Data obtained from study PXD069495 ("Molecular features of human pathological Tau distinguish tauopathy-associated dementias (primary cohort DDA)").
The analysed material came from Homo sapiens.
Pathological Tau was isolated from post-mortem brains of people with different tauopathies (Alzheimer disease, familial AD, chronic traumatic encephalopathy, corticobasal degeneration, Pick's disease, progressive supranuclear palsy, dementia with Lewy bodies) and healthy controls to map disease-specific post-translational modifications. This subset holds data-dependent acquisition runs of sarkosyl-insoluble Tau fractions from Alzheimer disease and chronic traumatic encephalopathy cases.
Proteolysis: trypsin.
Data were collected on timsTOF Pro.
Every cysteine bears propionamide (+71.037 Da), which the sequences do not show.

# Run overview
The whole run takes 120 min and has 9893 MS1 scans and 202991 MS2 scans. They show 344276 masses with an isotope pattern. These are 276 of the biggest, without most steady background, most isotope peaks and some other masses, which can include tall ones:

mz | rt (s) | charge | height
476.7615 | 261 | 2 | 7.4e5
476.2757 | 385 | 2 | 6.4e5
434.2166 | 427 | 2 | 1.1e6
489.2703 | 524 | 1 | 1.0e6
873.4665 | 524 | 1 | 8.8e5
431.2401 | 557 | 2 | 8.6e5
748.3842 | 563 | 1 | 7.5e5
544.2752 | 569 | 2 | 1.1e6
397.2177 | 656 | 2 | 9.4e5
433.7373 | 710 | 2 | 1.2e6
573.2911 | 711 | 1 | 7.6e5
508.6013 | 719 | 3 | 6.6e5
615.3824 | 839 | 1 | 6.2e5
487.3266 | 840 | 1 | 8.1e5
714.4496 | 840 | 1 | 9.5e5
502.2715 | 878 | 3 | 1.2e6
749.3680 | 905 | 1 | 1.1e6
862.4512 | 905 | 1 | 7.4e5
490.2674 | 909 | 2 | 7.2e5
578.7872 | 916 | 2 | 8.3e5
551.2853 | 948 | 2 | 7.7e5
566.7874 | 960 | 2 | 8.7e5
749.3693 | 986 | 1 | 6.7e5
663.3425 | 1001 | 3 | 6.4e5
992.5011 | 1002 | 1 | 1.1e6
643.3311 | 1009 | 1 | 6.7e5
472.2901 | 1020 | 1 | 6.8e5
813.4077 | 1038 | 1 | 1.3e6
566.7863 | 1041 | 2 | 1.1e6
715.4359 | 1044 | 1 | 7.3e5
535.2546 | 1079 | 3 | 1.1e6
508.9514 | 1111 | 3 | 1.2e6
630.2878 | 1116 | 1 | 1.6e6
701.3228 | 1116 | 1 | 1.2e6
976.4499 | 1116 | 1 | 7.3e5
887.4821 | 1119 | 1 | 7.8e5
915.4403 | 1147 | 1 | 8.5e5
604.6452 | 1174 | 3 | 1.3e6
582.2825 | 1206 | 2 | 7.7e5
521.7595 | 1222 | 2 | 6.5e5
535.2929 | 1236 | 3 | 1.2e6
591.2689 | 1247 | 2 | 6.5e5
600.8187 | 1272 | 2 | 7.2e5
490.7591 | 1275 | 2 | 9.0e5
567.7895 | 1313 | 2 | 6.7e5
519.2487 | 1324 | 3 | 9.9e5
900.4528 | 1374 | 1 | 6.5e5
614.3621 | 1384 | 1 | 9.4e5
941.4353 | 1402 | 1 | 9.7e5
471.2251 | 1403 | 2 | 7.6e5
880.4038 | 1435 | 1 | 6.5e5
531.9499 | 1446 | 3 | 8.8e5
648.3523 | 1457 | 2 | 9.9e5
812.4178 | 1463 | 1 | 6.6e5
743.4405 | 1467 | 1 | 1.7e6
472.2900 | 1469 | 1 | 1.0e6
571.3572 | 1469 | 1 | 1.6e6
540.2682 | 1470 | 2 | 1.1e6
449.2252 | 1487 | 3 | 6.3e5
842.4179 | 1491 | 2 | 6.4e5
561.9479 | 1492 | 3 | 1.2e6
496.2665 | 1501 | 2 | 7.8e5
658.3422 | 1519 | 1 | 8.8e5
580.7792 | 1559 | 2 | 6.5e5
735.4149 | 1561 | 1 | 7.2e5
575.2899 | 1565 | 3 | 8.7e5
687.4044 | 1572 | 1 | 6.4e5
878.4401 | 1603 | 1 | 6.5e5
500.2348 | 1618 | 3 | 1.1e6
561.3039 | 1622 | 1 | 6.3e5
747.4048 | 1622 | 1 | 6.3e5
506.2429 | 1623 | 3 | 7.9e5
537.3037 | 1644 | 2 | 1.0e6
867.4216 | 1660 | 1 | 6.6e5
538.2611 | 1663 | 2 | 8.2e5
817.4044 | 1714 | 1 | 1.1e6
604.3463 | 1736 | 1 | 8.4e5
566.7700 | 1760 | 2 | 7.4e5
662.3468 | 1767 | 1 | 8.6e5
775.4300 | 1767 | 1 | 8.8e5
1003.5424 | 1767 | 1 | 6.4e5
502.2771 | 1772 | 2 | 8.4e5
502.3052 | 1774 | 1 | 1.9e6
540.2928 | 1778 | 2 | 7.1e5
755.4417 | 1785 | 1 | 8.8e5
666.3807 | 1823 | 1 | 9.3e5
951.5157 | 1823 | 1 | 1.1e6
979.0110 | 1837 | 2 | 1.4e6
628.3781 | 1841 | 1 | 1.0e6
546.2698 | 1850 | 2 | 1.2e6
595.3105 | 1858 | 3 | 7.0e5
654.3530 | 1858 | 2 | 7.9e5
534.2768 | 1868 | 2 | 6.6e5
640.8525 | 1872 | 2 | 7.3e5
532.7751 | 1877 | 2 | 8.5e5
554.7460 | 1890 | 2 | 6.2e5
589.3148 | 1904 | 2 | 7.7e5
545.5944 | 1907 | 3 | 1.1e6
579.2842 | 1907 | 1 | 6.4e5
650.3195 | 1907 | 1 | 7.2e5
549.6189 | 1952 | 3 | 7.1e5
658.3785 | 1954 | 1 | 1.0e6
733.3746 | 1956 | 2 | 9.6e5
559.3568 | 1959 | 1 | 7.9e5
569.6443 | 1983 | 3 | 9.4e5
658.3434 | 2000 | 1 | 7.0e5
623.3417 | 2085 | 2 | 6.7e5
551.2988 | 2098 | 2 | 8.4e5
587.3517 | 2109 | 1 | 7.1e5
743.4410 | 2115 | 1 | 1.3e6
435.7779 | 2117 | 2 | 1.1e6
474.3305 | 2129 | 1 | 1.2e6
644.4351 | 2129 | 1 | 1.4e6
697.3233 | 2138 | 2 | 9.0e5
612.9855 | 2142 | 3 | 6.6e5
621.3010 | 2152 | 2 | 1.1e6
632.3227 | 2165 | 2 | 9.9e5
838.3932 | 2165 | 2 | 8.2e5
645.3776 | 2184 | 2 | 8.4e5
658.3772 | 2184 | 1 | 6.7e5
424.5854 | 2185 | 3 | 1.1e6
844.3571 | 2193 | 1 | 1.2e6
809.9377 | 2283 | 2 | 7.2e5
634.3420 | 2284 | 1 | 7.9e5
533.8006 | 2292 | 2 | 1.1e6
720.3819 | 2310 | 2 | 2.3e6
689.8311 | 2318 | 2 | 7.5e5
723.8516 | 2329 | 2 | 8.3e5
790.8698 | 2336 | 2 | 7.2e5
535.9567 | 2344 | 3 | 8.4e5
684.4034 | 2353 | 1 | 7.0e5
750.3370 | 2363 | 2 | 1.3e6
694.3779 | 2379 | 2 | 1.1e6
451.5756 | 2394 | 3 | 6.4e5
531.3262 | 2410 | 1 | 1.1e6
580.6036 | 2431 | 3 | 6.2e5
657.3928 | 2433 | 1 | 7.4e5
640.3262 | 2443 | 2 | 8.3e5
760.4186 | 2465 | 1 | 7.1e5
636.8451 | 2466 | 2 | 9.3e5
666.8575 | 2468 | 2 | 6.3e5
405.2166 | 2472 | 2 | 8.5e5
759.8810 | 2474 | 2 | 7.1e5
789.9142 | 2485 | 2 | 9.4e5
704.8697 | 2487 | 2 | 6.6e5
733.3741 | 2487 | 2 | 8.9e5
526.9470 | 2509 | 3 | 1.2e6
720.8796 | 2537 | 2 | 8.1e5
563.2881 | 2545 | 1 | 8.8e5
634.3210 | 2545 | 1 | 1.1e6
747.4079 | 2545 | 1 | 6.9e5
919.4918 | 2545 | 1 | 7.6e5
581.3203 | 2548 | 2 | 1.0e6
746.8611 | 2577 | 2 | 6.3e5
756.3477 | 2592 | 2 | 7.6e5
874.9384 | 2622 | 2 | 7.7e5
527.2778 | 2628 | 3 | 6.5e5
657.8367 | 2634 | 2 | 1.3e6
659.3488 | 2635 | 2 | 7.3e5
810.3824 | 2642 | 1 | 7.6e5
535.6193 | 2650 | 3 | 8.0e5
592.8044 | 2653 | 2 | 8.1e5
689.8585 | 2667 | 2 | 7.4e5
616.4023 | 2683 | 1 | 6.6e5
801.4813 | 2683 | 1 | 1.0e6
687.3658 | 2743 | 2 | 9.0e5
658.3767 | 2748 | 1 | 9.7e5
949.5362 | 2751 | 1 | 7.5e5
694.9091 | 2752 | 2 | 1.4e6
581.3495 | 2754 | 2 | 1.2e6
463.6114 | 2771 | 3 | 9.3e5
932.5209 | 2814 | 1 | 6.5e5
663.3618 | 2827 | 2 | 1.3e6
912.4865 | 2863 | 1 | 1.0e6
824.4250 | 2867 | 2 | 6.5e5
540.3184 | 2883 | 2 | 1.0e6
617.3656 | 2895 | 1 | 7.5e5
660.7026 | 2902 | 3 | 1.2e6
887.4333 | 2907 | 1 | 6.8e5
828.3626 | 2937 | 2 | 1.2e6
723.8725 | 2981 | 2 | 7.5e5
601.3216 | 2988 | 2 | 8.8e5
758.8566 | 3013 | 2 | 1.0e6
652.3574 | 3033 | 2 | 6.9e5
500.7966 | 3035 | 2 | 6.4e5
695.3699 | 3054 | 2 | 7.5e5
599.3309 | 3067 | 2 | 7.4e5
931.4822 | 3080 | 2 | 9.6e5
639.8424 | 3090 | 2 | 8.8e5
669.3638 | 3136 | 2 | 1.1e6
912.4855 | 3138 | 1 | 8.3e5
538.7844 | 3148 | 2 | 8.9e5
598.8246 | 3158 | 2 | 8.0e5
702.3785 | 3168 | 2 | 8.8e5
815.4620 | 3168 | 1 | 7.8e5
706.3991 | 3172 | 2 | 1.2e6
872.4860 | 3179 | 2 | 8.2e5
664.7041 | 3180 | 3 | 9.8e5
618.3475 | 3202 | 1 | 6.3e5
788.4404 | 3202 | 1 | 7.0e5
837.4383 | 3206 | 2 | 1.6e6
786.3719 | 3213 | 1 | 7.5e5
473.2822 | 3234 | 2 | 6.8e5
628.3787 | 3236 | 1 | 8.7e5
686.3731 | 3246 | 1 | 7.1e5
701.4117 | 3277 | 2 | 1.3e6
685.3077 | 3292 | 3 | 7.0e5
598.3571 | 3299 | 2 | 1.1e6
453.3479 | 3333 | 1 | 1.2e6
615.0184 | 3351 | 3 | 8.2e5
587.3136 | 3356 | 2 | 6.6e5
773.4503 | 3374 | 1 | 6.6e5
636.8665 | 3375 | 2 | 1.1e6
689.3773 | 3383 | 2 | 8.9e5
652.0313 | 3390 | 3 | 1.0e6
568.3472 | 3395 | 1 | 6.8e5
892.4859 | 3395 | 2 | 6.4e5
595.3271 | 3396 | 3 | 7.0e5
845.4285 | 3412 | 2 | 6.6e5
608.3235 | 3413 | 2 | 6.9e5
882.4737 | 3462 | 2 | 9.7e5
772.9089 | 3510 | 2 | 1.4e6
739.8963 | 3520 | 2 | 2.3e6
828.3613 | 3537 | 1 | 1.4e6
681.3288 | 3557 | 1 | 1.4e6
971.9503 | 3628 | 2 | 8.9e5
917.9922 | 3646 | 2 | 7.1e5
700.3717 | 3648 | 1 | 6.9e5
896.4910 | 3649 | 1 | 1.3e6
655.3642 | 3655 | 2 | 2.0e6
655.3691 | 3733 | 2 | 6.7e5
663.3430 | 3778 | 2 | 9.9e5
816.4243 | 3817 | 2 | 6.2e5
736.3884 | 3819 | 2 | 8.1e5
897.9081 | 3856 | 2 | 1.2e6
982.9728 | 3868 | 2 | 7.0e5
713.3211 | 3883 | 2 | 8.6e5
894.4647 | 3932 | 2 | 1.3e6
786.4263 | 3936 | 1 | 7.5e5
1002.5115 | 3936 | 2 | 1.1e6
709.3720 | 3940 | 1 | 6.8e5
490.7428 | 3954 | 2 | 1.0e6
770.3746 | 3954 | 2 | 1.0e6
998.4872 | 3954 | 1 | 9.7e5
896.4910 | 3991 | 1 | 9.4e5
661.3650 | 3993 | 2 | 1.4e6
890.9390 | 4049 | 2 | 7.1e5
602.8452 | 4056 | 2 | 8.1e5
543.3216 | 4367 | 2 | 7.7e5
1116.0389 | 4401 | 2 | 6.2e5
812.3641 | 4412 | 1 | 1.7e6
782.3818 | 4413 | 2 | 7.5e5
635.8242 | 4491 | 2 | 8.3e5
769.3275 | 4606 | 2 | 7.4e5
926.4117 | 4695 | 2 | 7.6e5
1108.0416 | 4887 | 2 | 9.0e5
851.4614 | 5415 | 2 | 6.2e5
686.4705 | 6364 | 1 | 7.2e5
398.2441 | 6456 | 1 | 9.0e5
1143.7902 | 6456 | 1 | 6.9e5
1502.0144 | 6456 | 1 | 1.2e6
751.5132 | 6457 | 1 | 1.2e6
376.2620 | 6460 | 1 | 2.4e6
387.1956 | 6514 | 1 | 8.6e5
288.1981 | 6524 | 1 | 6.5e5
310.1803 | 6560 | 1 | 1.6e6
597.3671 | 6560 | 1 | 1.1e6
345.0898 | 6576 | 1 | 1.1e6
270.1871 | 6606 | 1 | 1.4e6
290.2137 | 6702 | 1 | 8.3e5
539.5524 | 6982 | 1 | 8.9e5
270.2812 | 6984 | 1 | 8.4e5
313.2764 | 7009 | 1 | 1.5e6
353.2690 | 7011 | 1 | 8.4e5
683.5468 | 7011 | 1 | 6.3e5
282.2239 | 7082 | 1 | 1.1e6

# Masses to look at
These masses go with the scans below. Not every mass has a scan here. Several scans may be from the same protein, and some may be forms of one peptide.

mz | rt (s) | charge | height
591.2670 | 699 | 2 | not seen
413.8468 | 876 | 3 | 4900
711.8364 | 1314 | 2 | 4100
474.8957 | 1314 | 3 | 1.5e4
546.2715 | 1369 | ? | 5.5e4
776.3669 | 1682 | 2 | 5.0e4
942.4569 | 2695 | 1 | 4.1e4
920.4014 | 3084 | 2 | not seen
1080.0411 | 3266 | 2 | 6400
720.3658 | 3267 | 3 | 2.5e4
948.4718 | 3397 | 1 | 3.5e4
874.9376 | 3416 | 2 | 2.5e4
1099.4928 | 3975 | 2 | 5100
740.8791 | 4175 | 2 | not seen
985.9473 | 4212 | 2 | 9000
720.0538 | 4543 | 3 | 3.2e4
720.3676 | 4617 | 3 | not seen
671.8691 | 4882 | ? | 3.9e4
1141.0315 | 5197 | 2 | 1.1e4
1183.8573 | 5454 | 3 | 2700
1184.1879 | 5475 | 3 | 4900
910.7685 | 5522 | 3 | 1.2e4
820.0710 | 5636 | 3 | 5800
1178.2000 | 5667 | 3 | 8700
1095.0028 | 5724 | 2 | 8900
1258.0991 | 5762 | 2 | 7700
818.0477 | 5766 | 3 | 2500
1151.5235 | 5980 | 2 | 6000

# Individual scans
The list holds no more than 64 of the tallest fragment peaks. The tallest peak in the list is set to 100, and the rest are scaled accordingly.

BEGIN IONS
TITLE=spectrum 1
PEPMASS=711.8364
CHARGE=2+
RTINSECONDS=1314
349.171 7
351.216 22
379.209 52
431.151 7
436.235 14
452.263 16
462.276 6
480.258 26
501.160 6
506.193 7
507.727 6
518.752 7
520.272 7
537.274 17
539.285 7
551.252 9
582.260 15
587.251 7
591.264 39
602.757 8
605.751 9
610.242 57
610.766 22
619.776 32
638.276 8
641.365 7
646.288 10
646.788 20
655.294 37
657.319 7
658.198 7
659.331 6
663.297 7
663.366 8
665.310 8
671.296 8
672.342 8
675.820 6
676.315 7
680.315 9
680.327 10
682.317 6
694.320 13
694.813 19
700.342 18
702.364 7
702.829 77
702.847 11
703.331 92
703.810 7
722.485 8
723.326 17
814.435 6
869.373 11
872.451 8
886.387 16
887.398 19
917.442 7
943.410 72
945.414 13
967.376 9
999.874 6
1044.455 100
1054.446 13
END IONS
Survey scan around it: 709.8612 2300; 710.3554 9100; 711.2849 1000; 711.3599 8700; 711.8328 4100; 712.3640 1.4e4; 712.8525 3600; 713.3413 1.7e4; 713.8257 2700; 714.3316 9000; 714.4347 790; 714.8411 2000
Match: LAGHTGYLSCCR [very high]
From: Guanine nucleotide-binding protein G(I)/G(S)/G(T) subunit beta-1 (GNB1, P62873)
Labelled peaks: 349.17 y2 | 351.22 a4 | 379.21 b4 | 452.26 a5 | 480.26 b5 | 506.19 y3-NH3 | 537.27 b6 | 582.26 y9-H2O(2+) | 591.26 y9(2+) | 610.24 y4 | 610.77 y10-H2O(2+) | 619.78 y10(2+) | 646.29 y11-H2O(2+) | 646.79 y11-NH3(2+) | 655.29 y11(2+) | 672.34 a7 | 700.34 b7 | 702.83 prec-H2O(2+) | 703.33 prec-NH3(2+) | 723.33 y5 | 869.37 y6-NH3 | 886.39 y6 | 943.41 y7 | 1044.46 y8

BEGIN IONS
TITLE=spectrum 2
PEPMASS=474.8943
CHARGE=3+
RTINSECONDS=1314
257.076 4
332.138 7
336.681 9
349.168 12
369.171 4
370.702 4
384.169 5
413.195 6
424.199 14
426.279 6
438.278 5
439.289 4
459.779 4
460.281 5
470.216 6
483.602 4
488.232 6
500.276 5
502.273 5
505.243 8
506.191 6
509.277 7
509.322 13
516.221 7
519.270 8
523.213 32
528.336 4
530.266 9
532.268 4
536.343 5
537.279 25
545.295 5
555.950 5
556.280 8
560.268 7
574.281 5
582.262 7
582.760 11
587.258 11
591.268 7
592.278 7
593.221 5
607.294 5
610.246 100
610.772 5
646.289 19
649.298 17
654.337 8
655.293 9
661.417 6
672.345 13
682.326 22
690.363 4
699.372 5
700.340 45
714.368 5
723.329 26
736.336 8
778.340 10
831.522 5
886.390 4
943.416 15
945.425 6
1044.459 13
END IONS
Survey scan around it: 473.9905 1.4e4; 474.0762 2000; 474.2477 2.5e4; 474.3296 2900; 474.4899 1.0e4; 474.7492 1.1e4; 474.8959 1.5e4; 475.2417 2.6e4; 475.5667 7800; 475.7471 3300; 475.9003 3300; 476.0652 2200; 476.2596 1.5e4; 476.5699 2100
The same neutral mass as scan 1, in a different charge state and at about the same time. The peaks in common include scan 1's y2, y4, y5, y6, y7, y8, y9(2+) and y11(2+).
Match: LAGHTGYLSCCR [very high]
From: Guanine nucleotide-binding protein G(I)/G(S)/G(T) subunit beta-1 (GNB1, P62873)
Labelled peaks: 332.14 y2-NH3 | 349.17 y2 | 506.19 y3-NH3 | 519.27 b6-H2O | 523.21 y3 | 537.28 b6 | 582.26 y9-H2O(2+) | 591.27 y9(2+) | 593.22 y4-NH3 | 610.25 y4 | 610.77 y10-H2O(2+) | 646.29 y11-H2O(2+) | 655.29 y11(2+) | 672.35 a7 | 682.33 b7-H2O | 700.34 b7 | 723.33 y5 | 886.39 y6 | 943.42 y7 | 1044.46 y8

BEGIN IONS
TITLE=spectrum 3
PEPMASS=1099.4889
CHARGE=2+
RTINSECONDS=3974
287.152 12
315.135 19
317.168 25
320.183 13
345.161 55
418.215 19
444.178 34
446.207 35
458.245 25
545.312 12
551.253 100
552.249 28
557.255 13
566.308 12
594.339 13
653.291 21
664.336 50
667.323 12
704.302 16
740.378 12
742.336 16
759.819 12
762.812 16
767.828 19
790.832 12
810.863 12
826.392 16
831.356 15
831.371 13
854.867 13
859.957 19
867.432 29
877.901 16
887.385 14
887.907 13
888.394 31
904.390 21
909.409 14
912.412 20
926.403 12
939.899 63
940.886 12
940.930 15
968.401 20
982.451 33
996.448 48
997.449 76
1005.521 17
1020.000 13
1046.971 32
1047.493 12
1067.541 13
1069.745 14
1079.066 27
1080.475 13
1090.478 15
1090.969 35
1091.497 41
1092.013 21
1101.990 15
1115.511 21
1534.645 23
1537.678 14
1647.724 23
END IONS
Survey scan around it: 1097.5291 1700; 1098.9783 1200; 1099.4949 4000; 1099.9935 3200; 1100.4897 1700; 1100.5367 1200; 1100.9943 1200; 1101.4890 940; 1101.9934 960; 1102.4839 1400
Match: ADQELM(+15.99)TYSHDNIICGITS [very high]
From: Guanine nucleotide-binding protein G(I)/G(S)/G(T) subunit beta-1 (GNB1, P62873)
Labelled peaks: 315.14 b3 | 320.18 y3 | 345.16 internal ICG | 444.18 b4 | 446.21 internal CGIT | 458.25 internal IICG | 551.25 y5 | 557.26 b5 | 664.34 y6 | 704.30 b6 | 767.83 b13(2+) | 877.90 y15(2+) | 939.90 b16(2+) | 968.40 b8 | 996.45 b17(2+) | 997.45 y17-H2O(2+) | 1046.97 b18(2+) | 1090.48 prec-H2O(2+) | 1090.97 prec-NH3(2+) | 1534.65 b13 | 1647.72 b14

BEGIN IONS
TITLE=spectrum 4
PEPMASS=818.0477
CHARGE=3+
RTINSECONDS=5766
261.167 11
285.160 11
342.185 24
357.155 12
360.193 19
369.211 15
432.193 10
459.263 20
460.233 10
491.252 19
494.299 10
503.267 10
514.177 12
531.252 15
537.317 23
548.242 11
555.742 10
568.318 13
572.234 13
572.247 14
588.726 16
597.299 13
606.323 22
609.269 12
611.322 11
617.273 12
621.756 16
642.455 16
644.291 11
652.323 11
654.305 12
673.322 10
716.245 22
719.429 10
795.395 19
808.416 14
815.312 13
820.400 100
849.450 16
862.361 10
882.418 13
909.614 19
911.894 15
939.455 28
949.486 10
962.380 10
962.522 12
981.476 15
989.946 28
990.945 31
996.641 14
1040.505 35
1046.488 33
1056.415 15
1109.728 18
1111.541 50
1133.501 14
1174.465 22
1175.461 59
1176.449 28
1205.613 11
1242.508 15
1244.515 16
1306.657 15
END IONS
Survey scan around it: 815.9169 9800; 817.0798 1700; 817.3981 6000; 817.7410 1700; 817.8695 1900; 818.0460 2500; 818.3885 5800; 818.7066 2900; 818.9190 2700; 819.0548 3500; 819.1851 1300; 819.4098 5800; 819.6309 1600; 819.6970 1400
Match: VSCLGVTDDGMAVATGSWDSFLK plus a sodium ion in place of a proton (+21.982 Da), site not determined [high]
From: Guanine nucleotide-binding protein G(I)/G(S)/G(T) subunit beta-1 (GNB1, P62873) (or a close relative)
Labelled peaks: 432.19 internal SCLG | 494.30 y4 | 503.27 a5 | 531.25 b5 | 597.30 y11-NH3(2+) | 795.40 y6 | 911.89 y17(2+) | 939.46 y8 | 989.95 y19(2+) | 1040.51 y9 | 1046.49 y20(2+) | 1111.54 y10 | 1133.50 y21(2+) | 1242.51 b12

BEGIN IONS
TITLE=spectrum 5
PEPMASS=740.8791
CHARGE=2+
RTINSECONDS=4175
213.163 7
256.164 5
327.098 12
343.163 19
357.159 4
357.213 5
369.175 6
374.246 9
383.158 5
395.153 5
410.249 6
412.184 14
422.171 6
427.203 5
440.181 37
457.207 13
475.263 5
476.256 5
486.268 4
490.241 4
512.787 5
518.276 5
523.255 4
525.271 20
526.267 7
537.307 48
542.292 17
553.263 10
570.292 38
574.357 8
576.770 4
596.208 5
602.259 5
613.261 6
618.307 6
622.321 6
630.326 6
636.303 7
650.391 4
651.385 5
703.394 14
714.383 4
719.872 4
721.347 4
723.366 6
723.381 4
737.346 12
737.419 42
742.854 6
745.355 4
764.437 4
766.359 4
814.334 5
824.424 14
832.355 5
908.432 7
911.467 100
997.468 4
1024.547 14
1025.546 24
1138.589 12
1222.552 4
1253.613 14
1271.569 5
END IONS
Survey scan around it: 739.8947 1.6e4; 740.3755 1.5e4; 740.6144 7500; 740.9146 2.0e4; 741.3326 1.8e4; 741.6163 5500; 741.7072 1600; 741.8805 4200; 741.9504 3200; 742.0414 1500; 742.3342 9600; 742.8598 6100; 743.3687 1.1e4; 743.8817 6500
Match: GGLDNICSIYNLK [very high]
From: Guanine nucleotide-binding protein G(I)/G(S)/G(T) subunit beta-1 (GNB1, P62873) (or a close relative)
Labelled peaks: 343.16 b4 | 357.21 y3-NH3 | 374.25 y3 | 440.18 b5-NH3 | 457.21 b5 | 512.79 y8(2+) | 537.31 y4 | 542.29 a6 | 553.26 b6-NH3 | 570.29 b6 | 618.31 y10-H2O(2+) | 650.39 y5 | 737.42 y6 | 814.33 b8-NH3 | 911.47 y7 | 1024.55 y8 | 1138.59 y9 | 1253.61 y10

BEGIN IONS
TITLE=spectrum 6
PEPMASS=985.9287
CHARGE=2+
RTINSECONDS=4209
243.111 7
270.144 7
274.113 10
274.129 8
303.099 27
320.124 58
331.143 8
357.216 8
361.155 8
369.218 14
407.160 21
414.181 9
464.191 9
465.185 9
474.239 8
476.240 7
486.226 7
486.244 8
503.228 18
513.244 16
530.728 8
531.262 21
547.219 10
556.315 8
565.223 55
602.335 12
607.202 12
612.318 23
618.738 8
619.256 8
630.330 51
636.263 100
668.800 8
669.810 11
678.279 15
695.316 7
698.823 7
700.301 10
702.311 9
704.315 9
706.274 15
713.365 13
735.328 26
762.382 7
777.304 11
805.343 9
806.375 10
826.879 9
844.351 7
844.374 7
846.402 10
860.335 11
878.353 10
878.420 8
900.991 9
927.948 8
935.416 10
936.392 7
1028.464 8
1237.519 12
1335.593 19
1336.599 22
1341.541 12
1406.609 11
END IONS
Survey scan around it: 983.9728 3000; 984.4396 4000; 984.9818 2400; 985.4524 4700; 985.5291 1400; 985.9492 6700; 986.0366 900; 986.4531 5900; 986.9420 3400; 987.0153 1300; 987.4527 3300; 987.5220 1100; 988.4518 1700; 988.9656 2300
Match: VSCLGVTDDGM(+15.99)AVATGSWD [very high]
From: Guanine nucleotide-binding protein G(I)/G(S)/G(T) subunit beta-1 (GNB1, P62873) (or a close relative)
Labelled peaks: 320.12 y2 | 331.14 internal GSW | 361.16 b3 | 407.16 y3 | 474.24 b4 | 513.24 b5-H2O | 531.26 b5 | 547.22 y5-H2O | 565.22 y5 | 602.34 a6 | 612.32 b6-H2O | 630.33 b6 | 636.26 y6 | 713.37 b7-H2O | 735.33 y7 | 806.38 y8 | 846.40 b8 | 1335.59 b13 | 1336.60 b13+i | 1341.54 y13 | 1406.61 b14

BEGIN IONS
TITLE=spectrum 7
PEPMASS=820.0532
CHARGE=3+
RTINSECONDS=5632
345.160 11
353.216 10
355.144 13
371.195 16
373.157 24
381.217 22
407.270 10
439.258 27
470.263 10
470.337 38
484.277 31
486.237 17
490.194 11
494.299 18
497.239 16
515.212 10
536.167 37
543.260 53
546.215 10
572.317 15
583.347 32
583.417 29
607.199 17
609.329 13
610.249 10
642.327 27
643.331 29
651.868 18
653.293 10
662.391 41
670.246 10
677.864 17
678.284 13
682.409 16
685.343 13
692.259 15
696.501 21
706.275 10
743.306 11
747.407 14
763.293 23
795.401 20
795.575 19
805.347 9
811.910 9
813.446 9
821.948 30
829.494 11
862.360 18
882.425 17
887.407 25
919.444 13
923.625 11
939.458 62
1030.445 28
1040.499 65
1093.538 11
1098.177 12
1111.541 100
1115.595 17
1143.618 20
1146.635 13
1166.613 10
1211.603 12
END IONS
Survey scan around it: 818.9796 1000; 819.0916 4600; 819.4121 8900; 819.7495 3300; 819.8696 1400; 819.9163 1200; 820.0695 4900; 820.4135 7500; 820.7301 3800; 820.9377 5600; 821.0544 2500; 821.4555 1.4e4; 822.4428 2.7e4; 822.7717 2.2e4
Match: unknown

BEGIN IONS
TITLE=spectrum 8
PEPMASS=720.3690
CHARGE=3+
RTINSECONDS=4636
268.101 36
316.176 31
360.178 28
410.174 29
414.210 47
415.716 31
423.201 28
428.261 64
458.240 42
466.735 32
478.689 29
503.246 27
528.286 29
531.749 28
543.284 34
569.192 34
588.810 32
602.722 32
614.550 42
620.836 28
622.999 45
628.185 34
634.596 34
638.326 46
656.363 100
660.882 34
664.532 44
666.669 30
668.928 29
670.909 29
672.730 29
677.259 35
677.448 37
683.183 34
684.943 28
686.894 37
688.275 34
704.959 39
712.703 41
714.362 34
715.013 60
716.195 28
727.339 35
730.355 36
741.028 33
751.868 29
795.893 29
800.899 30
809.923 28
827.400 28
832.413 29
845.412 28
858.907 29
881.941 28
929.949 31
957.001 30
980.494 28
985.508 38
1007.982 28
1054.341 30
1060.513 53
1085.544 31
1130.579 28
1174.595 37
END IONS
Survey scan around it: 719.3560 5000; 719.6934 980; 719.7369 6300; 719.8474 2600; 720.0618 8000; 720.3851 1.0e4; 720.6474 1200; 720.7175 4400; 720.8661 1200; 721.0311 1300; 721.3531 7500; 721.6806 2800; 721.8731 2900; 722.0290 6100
Match: KACADATLSQITNNIDPVGR at M+1 [moderate]
From: Guanine nucleotide-binding protein G(I)/G(S)/G(T) subunit beta-1 (GNB1, P62873), if the peptide is right
Labelled peaks: 414.21 b8-H2O(2+) | 428.26 y4 | 466.74 b9(2+) | 543.28 y5 | 656.36 y6 | 714.36 prec-NH3(3+) | 751.87 b14(2+) | 827.40 b8-H2O | 845.41 b8 | 985.51 y9 | 1060.51 b10

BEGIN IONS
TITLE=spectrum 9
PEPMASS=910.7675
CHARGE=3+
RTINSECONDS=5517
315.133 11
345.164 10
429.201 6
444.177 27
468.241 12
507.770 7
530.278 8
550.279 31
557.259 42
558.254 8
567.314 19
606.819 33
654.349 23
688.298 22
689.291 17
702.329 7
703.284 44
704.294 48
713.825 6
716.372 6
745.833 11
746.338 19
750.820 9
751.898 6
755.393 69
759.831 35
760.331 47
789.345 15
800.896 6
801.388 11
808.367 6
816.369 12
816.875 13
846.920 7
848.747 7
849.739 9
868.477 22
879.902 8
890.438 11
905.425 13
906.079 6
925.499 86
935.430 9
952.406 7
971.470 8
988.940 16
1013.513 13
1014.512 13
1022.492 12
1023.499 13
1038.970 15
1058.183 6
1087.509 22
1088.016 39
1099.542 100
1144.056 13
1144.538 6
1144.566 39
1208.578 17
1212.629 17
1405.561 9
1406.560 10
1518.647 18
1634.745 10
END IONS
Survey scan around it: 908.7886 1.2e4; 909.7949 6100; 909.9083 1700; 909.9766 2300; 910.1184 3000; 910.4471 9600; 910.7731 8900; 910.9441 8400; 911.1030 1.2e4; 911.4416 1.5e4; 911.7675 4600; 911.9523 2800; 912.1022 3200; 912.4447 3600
Against scan 3, this peptide measures about 532.32 Da heavier. Recurring here: that scan's b3, b4 and b5. Moved by the same mass, divided by the ion's charge: that scan's y15(2+) to 1144.06 (y20(2+) here).
Match: ADQELMTYSHDNIICGITSVSFSK [very high]
From: Guanine nucleotide-binding protein G(I)/G(S)/G(T) subunit beta-1 (GNB1, P62873)
Labelled peaks: 315.13 b3 | 444.18 b4 | 468.24 y4 | 550.28 y10(2+) | 557.26 b5 | 567.31 y5 | 606.82 y11(2+) | 654.35 y6 | 688.30 b6 | 703.28 b12(2+) | 750.82 b13-H2O(2+) | 755.39 y7 | 759.83 b13(2+) | 760.33 b13(2+)+i | 789.35 b7 | 816.37 b14(2+) | 816.88 b14(2+)+i | 848.75 y22(3+) | 868.48 y8 | 925.50 y9 | 952.41 b8 | 971.47 y17(2+) | 1038.97 b18(2+) | 1087.51 y19(2+) | 1088.02 y19(2+)+i | 1099.54 y10 | 1144.06 y20(2+) | 1208.58 y21(2+) | 1212.63 y11 | 1405.56 b12 | 1406.56 b12+i | 1518.65 b13

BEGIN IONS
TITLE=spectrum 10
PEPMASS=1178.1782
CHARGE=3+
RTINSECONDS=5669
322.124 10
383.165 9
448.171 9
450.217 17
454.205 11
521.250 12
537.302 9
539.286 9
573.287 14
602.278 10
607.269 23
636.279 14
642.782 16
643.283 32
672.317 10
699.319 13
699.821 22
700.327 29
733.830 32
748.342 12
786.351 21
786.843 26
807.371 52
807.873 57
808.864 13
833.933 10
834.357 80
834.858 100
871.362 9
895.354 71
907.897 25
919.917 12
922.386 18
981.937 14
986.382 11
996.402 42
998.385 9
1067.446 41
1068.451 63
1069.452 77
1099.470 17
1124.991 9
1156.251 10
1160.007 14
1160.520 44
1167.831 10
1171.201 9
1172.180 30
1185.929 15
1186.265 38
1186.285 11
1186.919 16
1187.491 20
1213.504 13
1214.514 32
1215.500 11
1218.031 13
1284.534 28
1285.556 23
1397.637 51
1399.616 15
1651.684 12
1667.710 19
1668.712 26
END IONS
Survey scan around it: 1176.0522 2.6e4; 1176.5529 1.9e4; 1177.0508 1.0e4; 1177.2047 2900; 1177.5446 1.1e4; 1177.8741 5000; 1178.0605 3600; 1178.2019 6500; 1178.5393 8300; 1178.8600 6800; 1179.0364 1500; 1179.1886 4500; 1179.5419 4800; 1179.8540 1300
Match: (-17.03)-QTFTGHESDINAICFFPNGNAFATGSDDATCR [very high]
From: Guanine nucleotide-binding protein G(I)/G(S)/G(T) subunit beta-1 (GNB1, P62873)
Labelled peaks: 322.12 internal CF | 450.22 y3 | 454.21 internal PNGNA | 521.25 y4 | 607.27 b11(2+) | 636.28 y5 | 642.78 b12(2+) | 643.28 y12(2+) | 699.32 b13(2+) | 699.82 b13(2+)+i | 700.33 b13(2+)+2i | 786.35 b14(2+) | 834.36 y16(2+) | 834.86 y16(2+)+i | 871.36 b8 | 895.35 y8 | 907.90 y17(2+) | 981.94 b17(2+) | 986.38 b9 | 996.40 y9 | 1067.45 y10 | 1068.45 y19(2+) | 1099.47 b10 | 1124.99 y20(2+) | 1160.01 b21(2+) | 1160.52 y21(2+) | 1172.18 prec-H2O(3+) | 1213.50 b11 | 1214.51 y11 | 1284.53 b12 | 1285.56 y12 | 1397.64 b13 | 1399.62 y13 | 1651.68 y30-H2O(2+) | 1667.71 y16 | 1668.71 y16+i

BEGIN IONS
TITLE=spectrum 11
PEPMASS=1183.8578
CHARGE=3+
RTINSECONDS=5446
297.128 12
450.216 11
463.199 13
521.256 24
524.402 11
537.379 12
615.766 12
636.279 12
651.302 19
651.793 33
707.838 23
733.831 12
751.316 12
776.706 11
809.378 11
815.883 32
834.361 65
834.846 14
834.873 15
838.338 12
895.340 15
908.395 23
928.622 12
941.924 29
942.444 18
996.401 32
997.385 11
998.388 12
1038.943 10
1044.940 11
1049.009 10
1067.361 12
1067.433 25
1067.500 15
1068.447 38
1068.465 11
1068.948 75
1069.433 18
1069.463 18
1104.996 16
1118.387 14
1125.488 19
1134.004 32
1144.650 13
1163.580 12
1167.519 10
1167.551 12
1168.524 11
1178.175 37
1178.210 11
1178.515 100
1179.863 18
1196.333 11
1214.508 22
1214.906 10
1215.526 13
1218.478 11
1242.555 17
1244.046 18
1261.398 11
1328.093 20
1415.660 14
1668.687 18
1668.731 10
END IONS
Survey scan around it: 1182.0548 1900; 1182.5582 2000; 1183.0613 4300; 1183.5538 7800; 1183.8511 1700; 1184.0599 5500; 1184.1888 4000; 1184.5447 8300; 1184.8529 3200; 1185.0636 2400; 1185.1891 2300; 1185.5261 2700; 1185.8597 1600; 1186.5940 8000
Compared with scan 10, this peptide measures about 17.04 Da heavier. Shared peaks include scan 10's y4, y5, y8, y9, y10, y11, y16(2+) and y19(2+). Moved by the same mass, divided by the ion's charge: that scan's b12(2+) to 651.30, b13(2+) to 707.84, b21(2+) to 1168.52.
Match: QTFTGHESDINAICFFPNGNAFATGSDDATCR [high]
From: Guanine nucleotide-binding protein G(I)/G(S)/G(T) subunit beta-1 (GNB1, P62873)
Labelled peaks: 450.22 y3 | 521.26 y4 | 615.77 b11(2+) | 636.28 y5 | 651.30 b12(2+) | 707.84 b13(2+) | 751.32 y6 | 834.36 y16(2+) | 838.34 y7 | 895.34 y8 | 941.92 b16(2+) | 996.40 y9 | 1038.94 b18-NH3(2+) | 1067.43 y10 | 1068.45 y19(2+) | 1068.95 y19(2+)+i | 1168.52 b21(2+) | 1178.18 prec-NH3(3+) | 1178.52 prec-NH3(3+)+i | 1214.51 y11 | 1328.09 b24(2+)

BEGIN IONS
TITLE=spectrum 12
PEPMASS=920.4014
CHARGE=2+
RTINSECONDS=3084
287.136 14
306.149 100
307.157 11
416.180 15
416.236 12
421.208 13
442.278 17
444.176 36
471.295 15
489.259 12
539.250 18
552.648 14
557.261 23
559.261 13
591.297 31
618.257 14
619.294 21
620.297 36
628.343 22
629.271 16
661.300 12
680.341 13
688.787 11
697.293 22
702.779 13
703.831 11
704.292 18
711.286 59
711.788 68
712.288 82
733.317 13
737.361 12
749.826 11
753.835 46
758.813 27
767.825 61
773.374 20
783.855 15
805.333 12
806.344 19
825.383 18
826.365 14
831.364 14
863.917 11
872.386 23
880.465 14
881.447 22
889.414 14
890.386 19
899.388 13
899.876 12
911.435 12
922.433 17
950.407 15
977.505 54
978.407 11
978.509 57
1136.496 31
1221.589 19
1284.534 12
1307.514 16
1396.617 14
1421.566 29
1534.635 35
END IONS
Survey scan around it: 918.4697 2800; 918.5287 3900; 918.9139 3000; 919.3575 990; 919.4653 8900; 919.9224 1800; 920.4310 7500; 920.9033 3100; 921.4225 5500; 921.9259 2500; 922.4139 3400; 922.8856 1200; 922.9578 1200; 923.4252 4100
Against scan 3, this peptide measures about 358.17 Da lighter. The peaks in common include scan 3's b4, b5, b6, b13 and b13(2+).
Match: ADQELM(+15.99)TYSHDNIIC [very high]
From: Guanine nucleotide-binding protein G(I)/G(S)/G(T) subunit beta-1 (GNB1, P62873)
Labelled peaks: 287.14 a3 | 306.15 y2 | 444.18 b4 | 539.25 b5-H2O | 557.26 b5 | 702.78 b12-NH3(2+) | 704.29 b6 | 711.29 b12(2+) | 711.79 b12(2+)+i | 712.29 b12(2+)+2i | 758.81 b13-H2O(2+) | 767.83 b13(2+) | 805.33 b7 | 872.39 y7 | 950.41 b8-H2O | 1136.50 y9 | 1307.51 b11 | 1396.62 y11 | 1421.57 b12 | 1534.64 b13

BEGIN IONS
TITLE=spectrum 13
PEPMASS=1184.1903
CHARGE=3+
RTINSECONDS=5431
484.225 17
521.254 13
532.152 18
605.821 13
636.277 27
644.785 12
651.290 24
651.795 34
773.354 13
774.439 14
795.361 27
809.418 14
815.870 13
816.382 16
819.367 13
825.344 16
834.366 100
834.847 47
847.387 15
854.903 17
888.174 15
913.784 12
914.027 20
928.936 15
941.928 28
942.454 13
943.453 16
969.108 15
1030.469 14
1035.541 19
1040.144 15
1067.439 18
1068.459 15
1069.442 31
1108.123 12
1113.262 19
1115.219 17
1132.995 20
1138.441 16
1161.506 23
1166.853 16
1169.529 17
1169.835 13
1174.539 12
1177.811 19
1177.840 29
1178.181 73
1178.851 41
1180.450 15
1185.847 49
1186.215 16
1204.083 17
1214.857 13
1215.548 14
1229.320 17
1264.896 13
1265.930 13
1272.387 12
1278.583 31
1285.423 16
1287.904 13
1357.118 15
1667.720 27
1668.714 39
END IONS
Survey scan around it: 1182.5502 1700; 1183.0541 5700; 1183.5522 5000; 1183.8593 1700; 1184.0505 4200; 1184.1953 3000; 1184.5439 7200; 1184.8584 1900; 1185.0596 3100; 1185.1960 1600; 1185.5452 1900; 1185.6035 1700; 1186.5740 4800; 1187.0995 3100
Match: QTFTGHESDINAICFFPNGNAFATGSDDATCR at M+1 [very low]; or QTFTGHESDIN(+0.98)AICFFPNGNAFATGSDDATCR [very low]; or QTFTGHESDINAICFFPN(+0.98)GNAFATGSDDATCR [very low]
From: Guanine nucleotide-binding protein G(I)/G(S)/G(T) subunit beta-1 (GNB1, P62873), if the peptide is right
Labelled peaks for the first candidate: 521.25 y4 | 636.28 y5 | 651.29 b12(2+) | 651.80 b12(2+)+i | 825.34 y16-H2O(2+) | 834.37 y16(2+) | 941.93 b16(2+) | 1067.44 y10 | 1068.46 y19(2+) | 1133.00 b20(2+) | 1177.84 prec-H2O(3+) | 1178.18 prec-NH3(3+) | 1667.72 y16 | 1668.71 y16+i

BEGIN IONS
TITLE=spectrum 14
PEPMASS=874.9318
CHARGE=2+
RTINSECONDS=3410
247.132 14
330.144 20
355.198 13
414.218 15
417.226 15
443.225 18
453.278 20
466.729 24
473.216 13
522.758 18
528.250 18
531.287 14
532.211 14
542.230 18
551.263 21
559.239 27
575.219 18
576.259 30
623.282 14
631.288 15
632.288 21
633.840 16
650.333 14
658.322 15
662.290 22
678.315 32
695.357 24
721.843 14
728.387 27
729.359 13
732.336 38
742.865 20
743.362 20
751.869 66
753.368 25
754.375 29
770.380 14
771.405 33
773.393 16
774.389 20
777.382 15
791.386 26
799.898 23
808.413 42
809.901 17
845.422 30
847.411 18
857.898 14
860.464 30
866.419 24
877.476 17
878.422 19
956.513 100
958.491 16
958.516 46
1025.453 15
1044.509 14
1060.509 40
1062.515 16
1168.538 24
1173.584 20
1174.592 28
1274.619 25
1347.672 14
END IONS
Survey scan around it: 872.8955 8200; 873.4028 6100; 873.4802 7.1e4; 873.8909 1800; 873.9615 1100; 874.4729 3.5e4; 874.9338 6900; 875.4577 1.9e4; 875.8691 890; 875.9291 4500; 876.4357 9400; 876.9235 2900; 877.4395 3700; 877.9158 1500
Match: KACADATLSQITNNID [very high]
From: Guanine nucleotide-binding protein G(I)/G(S)/G(T) subunit beta-1 (GNB1, P62873)
Labelled peaks: 247.13 y2 | 330.14 internal TNN | 443.23 internal ITNN | 466.73 b9(2+) | 559.24 y5-NH3 | 576.26 y5 | 631.29 b6 | 732.34 b7 | 742.87 b14-H2O(2+) | 743.36 b14-NH3(2+) | 751.87 b14(2+) | 799.90 b15-NH3(2+) | 808.41 b15(2+) | 845.42 b8 | 866.42 prec-NH3(2+) | 1060.51 b10 | 1173.58 b11 | 1174.59 b11+i

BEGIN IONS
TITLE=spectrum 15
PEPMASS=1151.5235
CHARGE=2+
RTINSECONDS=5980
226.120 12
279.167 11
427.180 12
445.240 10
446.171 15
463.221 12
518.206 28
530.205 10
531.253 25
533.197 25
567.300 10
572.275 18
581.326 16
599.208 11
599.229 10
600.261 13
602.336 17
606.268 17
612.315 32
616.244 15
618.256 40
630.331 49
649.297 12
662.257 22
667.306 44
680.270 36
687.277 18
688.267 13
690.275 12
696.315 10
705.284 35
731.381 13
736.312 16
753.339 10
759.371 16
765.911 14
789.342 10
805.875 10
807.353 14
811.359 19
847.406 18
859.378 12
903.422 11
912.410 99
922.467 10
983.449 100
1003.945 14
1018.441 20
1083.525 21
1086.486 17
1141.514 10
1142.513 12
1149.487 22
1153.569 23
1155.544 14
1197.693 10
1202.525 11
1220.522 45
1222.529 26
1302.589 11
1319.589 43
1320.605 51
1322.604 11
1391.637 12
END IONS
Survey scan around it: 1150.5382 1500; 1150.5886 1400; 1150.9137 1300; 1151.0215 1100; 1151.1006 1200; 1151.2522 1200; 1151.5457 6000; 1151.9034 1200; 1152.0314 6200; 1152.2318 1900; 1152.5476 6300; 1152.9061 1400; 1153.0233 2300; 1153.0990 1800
Match: VSCLGVTDDGMAVATGSWDSFL [very high]
From: Guanine nucleotide-binding protein G(I)/G(S)/G(T) subunit beta-1 (GNB1, P62873) (or a close relative)
Labelled peaks: 279.17 y2 | 463.22 y4-H2O | 531.25 b5 | 612.32 b6-H2O | 630.33 b6 | 649.30 y5-H2O | 667.31 y5 | 731.38 b7 | 811.36 y7 | 912.41 y8 | 983.45 y9 | 1018.44 b10 | 1142.51 prec-H2O(2+) | 1149.49 b11 | 1153.57 y11 | 1202.53 b12-H2O | 1220.52 b12 | 1319.59 b13

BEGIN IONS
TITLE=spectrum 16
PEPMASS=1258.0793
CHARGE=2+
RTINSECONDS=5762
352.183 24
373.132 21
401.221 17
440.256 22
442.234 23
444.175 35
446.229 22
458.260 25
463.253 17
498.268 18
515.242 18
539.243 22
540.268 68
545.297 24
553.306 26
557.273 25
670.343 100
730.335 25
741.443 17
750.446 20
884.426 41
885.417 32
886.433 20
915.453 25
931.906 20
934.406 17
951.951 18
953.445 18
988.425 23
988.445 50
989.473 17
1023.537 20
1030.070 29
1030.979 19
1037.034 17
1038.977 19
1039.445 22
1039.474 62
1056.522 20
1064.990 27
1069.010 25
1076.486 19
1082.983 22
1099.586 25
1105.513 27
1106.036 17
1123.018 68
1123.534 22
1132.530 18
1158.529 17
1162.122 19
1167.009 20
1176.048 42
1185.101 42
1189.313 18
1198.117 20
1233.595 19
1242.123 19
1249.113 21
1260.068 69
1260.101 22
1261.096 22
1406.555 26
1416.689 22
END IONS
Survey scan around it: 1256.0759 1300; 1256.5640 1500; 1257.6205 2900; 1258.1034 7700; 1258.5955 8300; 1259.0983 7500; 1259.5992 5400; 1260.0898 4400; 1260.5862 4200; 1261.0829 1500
Compared with scan 9, this peptide measures about 215.14 Da lighter. The peaks in common include that scan's b4 and b18(2+). Shifted by that mass: scan 9's y5 to 352.18 (y3 here), y7 to 540.27 (y5 here).
Match: ADQELMTYSHDNIICGITSVSF [low]
From: Guanine nucleotide-binding protein G(I)/G(S)/G(T) subunit beta-1 (GNB1, P62873), if the peptide is right
Labelled peaks: 352.18 y3 | 401.22 internal IIC | 444.18 b4 | 539.24 b5-H2O | 540.27 y5 | 730.34 y13-NH3(2+) | 884.43 y8 | 931.91 b16(2+) | 934.41 b8-H2O | 988.45 b17(2+) | 1038.98 b18(2+) | 1039.45 b9 | 1123.02 b20-H2O(2+) | 1167.01 b21-NH3(2+)

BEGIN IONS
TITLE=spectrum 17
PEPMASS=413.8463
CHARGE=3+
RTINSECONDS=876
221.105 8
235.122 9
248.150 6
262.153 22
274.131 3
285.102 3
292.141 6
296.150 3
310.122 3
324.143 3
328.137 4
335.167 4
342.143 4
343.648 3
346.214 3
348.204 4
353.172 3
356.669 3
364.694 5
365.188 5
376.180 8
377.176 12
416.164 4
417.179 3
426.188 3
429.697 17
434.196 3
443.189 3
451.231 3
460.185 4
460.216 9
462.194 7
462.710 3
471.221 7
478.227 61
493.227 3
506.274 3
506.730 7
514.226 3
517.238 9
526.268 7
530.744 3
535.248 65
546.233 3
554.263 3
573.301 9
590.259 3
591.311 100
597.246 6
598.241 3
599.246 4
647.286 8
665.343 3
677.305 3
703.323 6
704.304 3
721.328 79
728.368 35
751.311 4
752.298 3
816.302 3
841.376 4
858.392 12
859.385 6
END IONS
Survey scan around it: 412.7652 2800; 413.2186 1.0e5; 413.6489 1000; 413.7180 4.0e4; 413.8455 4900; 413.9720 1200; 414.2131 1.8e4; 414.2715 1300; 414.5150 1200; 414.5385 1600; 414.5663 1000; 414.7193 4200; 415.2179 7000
Match: YAM(+15.99)HWGTDSR [very high]
From: Guanine nucleotide-binding protein G(I)/G(S)/G(T) subunit beta-1 (GNB1, P62873) (or a close relative)
Labelled peaks: 262.15 y2 | 285.10 internal M(+15.99)H | 377.18 y3 | 429.70 y7(2+) | 460.19 internal WGTD | 460.22 y4-H2O | 478.23 y4 | 517.24 y5-H2O | 535.25 y5 | 703.32 y6-H2O | 704.30 y6-NH3 | 721.33 y6 | 858.39 y7

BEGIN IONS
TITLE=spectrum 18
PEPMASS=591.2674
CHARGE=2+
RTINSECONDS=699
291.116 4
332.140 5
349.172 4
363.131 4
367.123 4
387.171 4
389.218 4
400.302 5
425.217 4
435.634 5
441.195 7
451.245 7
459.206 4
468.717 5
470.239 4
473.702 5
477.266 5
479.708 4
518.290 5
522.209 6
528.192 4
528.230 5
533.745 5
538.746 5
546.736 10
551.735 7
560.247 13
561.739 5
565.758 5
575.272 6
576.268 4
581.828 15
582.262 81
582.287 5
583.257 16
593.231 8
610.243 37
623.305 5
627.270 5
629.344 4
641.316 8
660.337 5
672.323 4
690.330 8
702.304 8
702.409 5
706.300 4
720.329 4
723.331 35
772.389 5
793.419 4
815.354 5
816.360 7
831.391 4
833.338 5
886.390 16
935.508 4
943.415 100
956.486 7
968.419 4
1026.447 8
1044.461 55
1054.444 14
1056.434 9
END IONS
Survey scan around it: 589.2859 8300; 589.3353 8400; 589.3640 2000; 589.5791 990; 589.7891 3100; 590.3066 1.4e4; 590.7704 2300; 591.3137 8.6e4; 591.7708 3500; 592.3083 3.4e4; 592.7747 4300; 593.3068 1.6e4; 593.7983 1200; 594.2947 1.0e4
Against scan 1, the neutral mass is about 241.14 Da lighter. The peaks in common include scan 1's y2, y4, y5, y6, y7 and y8. Shifted by that mass: that scan's b7 to 459.21 (b4 here).
Match: HTGYLSCCR [very high]
From: Guanine nucleotide-binding protein G(I)/G(S)/G(T) subunit beta-1 (GNB1, P62873) (or a close relative)
Labelled peaks: 332.14 y2-NH3 | 349.17 y2 | 441.20 b4-H2O | 459.21 b4 | 582.26 prec-H2O(2+) | 610.24 y4 | 641.32 b6-H2O | 706.30 y5-NH3 | 723.33 y5 | 815.35 b7-H2O | 886.39 y6 | 943.42 y7 | 1026.45 y8-H2O | 1044.46 y8

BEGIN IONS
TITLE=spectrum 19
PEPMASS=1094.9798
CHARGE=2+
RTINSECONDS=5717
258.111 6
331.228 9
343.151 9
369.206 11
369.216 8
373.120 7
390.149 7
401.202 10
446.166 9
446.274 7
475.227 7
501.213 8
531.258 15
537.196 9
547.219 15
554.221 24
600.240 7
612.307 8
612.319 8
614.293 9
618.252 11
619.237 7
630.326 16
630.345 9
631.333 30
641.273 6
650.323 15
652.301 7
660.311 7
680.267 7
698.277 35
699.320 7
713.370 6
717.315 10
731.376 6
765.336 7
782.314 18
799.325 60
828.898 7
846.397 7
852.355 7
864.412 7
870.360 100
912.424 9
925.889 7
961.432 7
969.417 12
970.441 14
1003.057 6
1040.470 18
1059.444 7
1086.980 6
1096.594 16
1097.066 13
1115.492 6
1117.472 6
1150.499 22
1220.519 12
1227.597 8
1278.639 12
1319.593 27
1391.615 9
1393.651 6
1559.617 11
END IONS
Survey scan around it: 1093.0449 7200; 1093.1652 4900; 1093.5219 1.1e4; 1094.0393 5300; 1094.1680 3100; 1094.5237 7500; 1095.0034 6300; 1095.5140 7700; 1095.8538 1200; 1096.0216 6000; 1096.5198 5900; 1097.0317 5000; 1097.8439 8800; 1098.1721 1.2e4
Against scan 15, the neutral mass is about 113.09 Da lighter. Shared peaks include that scan's b5, b6, b7, b12 and b13. Moved by the same mass: scan 15's y5 to 554.22 (y4 here), y7 to 698.28 (y6 here), y8 to 799.33 (y7 here), y9 to 870.36 (y8 here), y11 to 1040.47 (y10 here).
Match: VSCLGVTDDGMAVATGSWDSF [very high]
From: Guanine nucleotide-binding protein G(I)/G(S)/G(T) subunit beta-1 (GNB1, P62873) (or a close relative)
Labelled peaks: 446.17 internal GSWD | 531.26 b5 | 554.22 y4 | 612.32 b6-H2O | 630.33 b6 | 680.27 y6-H2O | 698.28 y6 | 713.37 b7-H2O | 731.38 b7 | 799.33 y7 | 846.40 b8 | 852.36 y8-H2O | 870.36 y8 | 961.43 b9 | 969.42 y9 | 1040.47 y10 | 1220.52 b12 | 1319.59 b13 | 1559.62 y15

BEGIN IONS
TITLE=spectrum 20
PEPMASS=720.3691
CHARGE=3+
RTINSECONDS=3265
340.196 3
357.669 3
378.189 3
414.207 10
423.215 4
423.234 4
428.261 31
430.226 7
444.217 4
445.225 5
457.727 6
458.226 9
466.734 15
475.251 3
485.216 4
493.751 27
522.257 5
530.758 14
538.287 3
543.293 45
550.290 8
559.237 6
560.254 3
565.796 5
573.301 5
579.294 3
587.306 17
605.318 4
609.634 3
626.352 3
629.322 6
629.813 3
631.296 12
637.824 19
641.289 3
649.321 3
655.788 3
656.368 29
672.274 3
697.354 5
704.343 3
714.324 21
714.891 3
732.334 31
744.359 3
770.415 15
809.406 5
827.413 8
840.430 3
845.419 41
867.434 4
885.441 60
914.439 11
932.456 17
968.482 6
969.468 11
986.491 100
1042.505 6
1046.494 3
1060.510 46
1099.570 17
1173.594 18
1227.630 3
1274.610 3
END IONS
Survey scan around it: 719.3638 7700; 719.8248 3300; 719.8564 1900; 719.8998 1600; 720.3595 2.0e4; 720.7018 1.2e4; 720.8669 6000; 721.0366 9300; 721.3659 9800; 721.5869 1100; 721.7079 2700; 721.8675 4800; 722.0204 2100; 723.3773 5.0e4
Against scan 14, this peptide measures about 410.24 Da heavier. The peaks in common include scan 14's b6, b7, b8, b9(2+), b10 and b11. Moved by the same mass: scan 14's y5 to 986.49 (y9 here).
Match: KACADATLSQITN(+0.98)NIDPVGR [high]
From: Guanine nucleotide-binding protein G(I)/G(S)/G(T) subunit beta-1 (GNB1, P62873)
Labelled peaks: 357.67 b7-H2O(2+) | 414.21 b8-H2O(2+) | 423.22 b8(2+) | 428.26 y4 | 430.23 internal TLSQ | 445.23 b4 | 457.73 b9-H2O(2+) | 458.23 internal QITN(+0.98) | 466.73 b9(2+) | 493.75 y9(2+) | 530.76 b10(2+) | 543.29 y5 | 550.29 y10(2+) | 560.25 b5 | 587.31 b11(2+) | 605.32 y11-H2O(2+) | 629.32 b12-NH3(2+) | 631.30 b6 | 637.82 b12(2+) | 649.32 y12-NH3(2+) | 656.37 y6 | 704.34 a7 | 714.32 b7-H2O | 732.33 b7 | 770.42 y7 | 827.41 b8-H2O | 845.42 b8 | 867.43 y8-H2O | 885.44 y8 | 914.44 b9-H2O | 932.46 b9 | 968.48 y9-H2O | 969.47 y9-NH3 | 986.49 y9 | 1042.51 b10-H2O | 1060.51 b10 | 1099.57 y10 | 1173.59 b11 | 1227.63 y11

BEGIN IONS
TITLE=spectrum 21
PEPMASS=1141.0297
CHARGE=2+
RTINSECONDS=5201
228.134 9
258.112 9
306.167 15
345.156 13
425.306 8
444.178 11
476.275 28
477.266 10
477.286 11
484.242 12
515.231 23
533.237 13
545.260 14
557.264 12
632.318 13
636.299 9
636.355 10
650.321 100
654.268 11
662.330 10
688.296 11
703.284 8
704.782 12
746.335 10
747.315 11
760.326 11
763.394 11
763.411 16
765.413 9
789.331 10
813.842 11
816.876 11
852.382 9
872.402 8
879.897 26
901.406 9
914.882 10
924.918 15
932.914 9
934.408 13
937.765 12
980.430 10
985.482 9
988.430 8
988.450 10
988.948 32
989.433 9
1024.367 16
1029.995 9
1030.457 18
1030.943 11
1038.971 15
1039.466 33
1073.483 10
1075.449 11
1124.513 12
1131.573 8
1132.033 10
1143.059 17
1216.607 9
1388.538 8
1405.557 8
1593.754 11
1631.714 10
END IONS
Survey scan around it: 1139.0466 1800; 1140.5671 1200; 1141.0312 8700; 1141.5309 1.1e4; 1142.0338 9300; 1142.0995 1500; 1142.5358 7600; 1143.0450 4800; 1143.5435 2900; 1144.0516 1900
Relative to scan 9, the neutral mass is about 449.24 Da lighter. Shared peaks include scan 9's b4, b5, b6, b7, b12, b12(2+) and b18(2+). Moved by the same mass: that scan's y9 to 476.28 (y5 here), y10 to 650.32 (y6 here), y11 to 763.39 (y7 here).
Match: ADQELMTYSHDNIICGITSV [very high]
From: Guanine nucleotide-binding protein G(I)/G(S)/G(T) subunit beta-1 (GNB1, P62873)
Labelled peaks: 228.13 internal NI | 306.17 y3 | 345.16 internal ICG | 444.18 b4 | 476.28 y5 | 557.26 b5 | 632.32 y6-H2O | 650.32 y6 | 688.30 b6 | 703.28 b12(2+) | 763.39 y7 | 789.33 b7 | 934.41 b8-H2O | 988.45 b17(2+) | 1030.46 b18-NH3(2+) | 1038.97 b18(2+) | 1039.47 y18-NH3(2+) | 1073.48 b19-H2O(2+) | 1132.03 prec-H2O(2+) | 1388.54 b12-NH3 | 1405.56 b12 | 1593.75 y14 | 1631.71 b14

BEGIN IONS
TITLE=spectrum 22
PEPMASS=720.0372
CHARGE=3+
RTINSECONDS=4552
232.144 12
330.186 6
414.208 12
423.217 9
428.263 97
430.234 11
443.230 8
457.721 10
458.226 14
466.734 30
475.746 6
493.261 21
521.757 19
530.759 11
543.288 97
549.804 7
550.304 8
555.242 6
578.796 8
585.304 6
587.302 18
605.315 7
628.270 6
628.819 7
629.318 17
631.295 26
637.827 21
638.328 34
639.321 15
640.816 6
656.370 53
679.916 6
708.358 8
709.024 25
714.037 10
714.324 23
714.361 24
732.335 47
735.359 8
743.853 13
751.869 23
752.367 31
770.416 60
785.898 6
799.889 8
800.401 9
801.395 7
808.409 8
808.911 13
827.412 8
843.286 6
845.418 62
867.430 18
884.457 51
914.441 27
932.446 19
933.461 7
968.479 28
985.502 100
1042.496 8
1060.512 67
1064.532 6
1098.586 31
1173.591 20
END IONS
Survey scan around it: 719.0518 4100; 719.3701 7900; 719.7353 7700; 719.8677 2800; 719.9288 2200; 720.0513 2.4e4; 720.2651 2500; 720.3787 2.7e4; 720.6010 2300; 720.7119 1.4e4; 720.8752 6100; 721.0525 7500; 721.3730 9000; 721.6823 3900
Compared with scan 20, this peptide measures about 1.00 Da lighter. Recurring here: that scan's b10(2+), b11, b11(2+), b12(2+), y4, y5, y6 and y7. Moved by the same mass, divided by the ion's charge: that scan's y8 to 884.46, y9 to 985.50, y9(2+) to 493.26, y10 to 1098.59, y10(2+) to 549.80.
Match: KACADATLSQITNNIDPVGR [very high]
From: Guanine nucleotide-binding protein G(I)/G(S)/G(T) subunit beta-1 (GNB1, P62873)
Labelled peaks: 232.14 y2 | 414.21 b8-H2O(2+) | 423.22 b8(2+) | 428.26 y4 | 457.72 b9-H2O(2+) | 466.73 b9(2+) | 493.26 y9(2+) | 521.76 b10-H2O(2+) | 530.76 b10(2+) | 543.29 y5 | 549.80 y10(2+) | 550.30 y10(2+)+i | 578.80 b11-NH3(2+) | 587.30 b11(2+) | 605.32 y11-NH3(2+) | 628.82 b12-H2O(2+) | 629.32 b12-NH3(2+) | 631.30 b6 | 637.83 b12(2+) | 656.37 y6 | 714.04 prec-H2O(3+) | 714.32 b7-H2O | 714.36 prec-NH3(3+) | 732.34 b7 | 751.87 b14(2+) | 752.37 b14(2+)+i | 770.42 y7 | 799.89 b15-NH3(2+) | 808.41 b15(2+) | 808.91 b15(2+)+i | 827.41 b8-H2O | 845.42 b8 | 867.43 y8-NH3 | 884.46 y8 | 914.44 b17(2+) | 932.45 b9 | 968.48 y9-NH3 | 985.50 y9 | 1042.50 b10-H2O | 1060.51 b10 | 1098.59 y10 | 1173.59 b11

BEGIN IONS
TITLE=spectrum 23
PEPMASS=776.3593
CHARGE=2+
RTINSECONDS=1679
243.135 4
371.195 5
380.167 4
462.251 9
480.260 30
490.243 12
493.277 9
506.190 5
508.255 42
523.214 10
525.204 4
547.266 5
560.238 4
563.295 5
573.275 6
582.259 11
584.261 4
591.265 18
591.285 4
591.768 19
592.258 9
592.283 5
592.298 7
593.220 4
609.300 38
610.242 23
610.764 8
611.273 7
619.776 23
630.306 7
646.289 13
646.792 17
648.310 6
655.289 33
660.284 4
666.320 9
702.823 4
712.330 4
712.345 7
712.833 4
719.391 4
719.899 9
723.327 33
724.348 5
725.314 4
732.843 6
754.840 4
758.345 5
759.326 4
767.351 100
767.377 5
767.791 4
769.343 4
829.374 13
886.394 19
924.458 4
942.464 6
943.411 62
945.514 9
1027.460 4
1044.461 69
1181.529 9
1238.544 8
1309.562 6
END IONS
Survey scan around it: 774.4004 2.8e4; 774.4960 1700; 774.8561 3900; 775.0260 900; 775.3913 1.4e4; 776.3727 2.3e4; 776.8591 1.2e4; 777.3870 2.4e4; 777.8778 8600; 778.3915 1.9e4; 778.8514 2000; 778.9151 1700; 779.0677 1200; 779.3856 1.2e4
Against scan 2, the neutral mass is about 129.04 Da heavier. Recurring here: scan 2's y3, y4, y5, y6, y7, y8, y9(2+) and y11(2+). Shifted by that mass: that scan's b6 to 666.32 (b7 here), b7 to 829.37 (b8 here).
Match: ELAGHTGYLSCCR [very high]
From: Guanine nucleotide-binding protein G(I)/G(S)/G(T) subunit beta-1 (GNB1, P62873)
Labelled peaks: 243.14 b2 | 371.20 b4 | 480.26 a5 | 490.24 b5-H2O | 506.19 y3-NH3 | 508.26 b5 | 523.21 y3 | 582.26 y9-H2O(2+) | 591.27 y9(2+) | 591.29 b6-H2O | 591.77 y9(2+)+i | 593.22 y4-NH3 | 609.30 b6 | 610.24 y4 | 610.76 y10-H2O(2+) | 619.78 y10(2+) | 646.29 y11-H2O(2+) | 646.79 y11-H2O(2+)+i | 648.31 b7-H2O | 655.29 y11(2+) | 666.32 b7 | 702.82 y12-H2O(2+) | 723.33 y5 | 767.35 prec-H2O(2+) | 829.37 b8 | 886.39 y6 | 924.46 b9-H2O | 942.46 b9 | 943.41 y7 | 1044.46 y8 | 1181.53 y9 | 1238.54 y10 | 1309.56 y11

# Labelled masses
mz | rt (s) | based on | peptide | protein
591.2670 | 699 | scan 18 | HTGYLSCCR | GNB1 (or a close relative)
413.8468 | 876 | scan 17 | YAM(+15.99)HWGTDSR | GNB1 (or a close relative)
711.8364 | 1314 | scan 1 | LAGHTGYLSCCR | GNB1
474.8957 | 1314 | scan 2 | LAGHTGYLSCCR | GNB1
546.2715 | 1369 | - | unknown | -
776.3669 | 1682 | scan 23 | ELAGHTGYLSCCR | GNB1
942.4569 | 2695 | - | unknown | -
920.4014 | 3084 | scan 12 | ADQELM(+15.99)TYSHDNIIC | GNB1
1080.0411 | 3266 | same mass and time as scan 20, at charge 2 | KACADATLSQITN(+0.98)NIDPVGR | GNB1
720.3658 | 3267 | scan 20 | KACADATLSQITN(+0.98)NIDPVGR | GNB1
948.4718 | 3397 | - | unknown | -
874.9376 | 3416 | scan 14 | KACADATLSQITNNID | GNB1
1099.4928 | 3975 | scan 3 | ADQELM(+15.99)TYSHDNIICGITS | GNB1
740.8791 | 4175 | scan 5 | GGLDNICSIYNLK | GNB1 (or a close relative)
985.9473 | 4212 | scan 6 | VSCLGVTDDGM(+15.99)AVATGSWD | GNB1 (or a close relative)
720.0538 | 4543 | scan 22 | KACADATLSQITNNIDPVGR | GNB1
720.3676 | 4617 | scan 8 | KACADATLSQITNNIDPVGR at M+1 (uncertain) | GNB1, if the peptide is right
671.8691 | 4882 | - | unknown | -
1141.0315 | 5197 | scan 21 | ADQELMTYSHDNIICGITSV | GNB1
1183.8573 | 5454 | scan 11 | QTFTGHESDINAICFFPNGNAFATGSDDATCR | GNB1
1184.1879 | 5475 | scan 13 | QTFTGHESDINAICFFPNGNAFATGSDDATCR at M+1 (only a guess) | GNB1, if the peptide is right
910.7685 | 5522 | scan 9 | ADQELMTYSHDNIICGITSVSFSK | GNB1
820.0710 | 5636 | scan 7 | unknown | -
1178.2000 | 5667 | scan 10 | (-17.03)-QTFTGHESDINAICFFPNGNAFATGSDDATCR | GNB1
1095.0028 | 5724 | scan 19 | VSCLGVTDDGMAVATGSWDSF | GNB1 (or a close relative)
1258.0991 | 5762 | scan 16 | ADQELMTYSHDNIICGITSVSF (uncertain) | GNB1, if the peptide is right
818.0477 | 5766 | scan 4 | VSCLGVTDDGMAVATGSWDSFLK + a sodium ion in place of a proton (+21.982 Da) (site open) | GNB1 (or a close relative)
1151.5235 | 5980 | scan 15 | VSCLGVTDDGMAVATGSWDSFL | GNB1 (or a close relative)

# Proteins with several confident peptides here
- Scans 1, 2, 3, 4, 5, 6, 9, 10, 11, 12, 14, 15, 17, 18, 19, 20, 21, 22 and 23: 16 peptides of Guanine nucleotide-binding protein G(I)/G(S)/G(T) subunit beta-1 (GNB1, P62873). These scans cover residues 23-42, 59-68, 115-127, 138-150, 220-251, 257-280 and 315-337 of its 340 residues. 7 of the peptides could also come from a close relative. Scans 8, 13 and 16 may belong here too.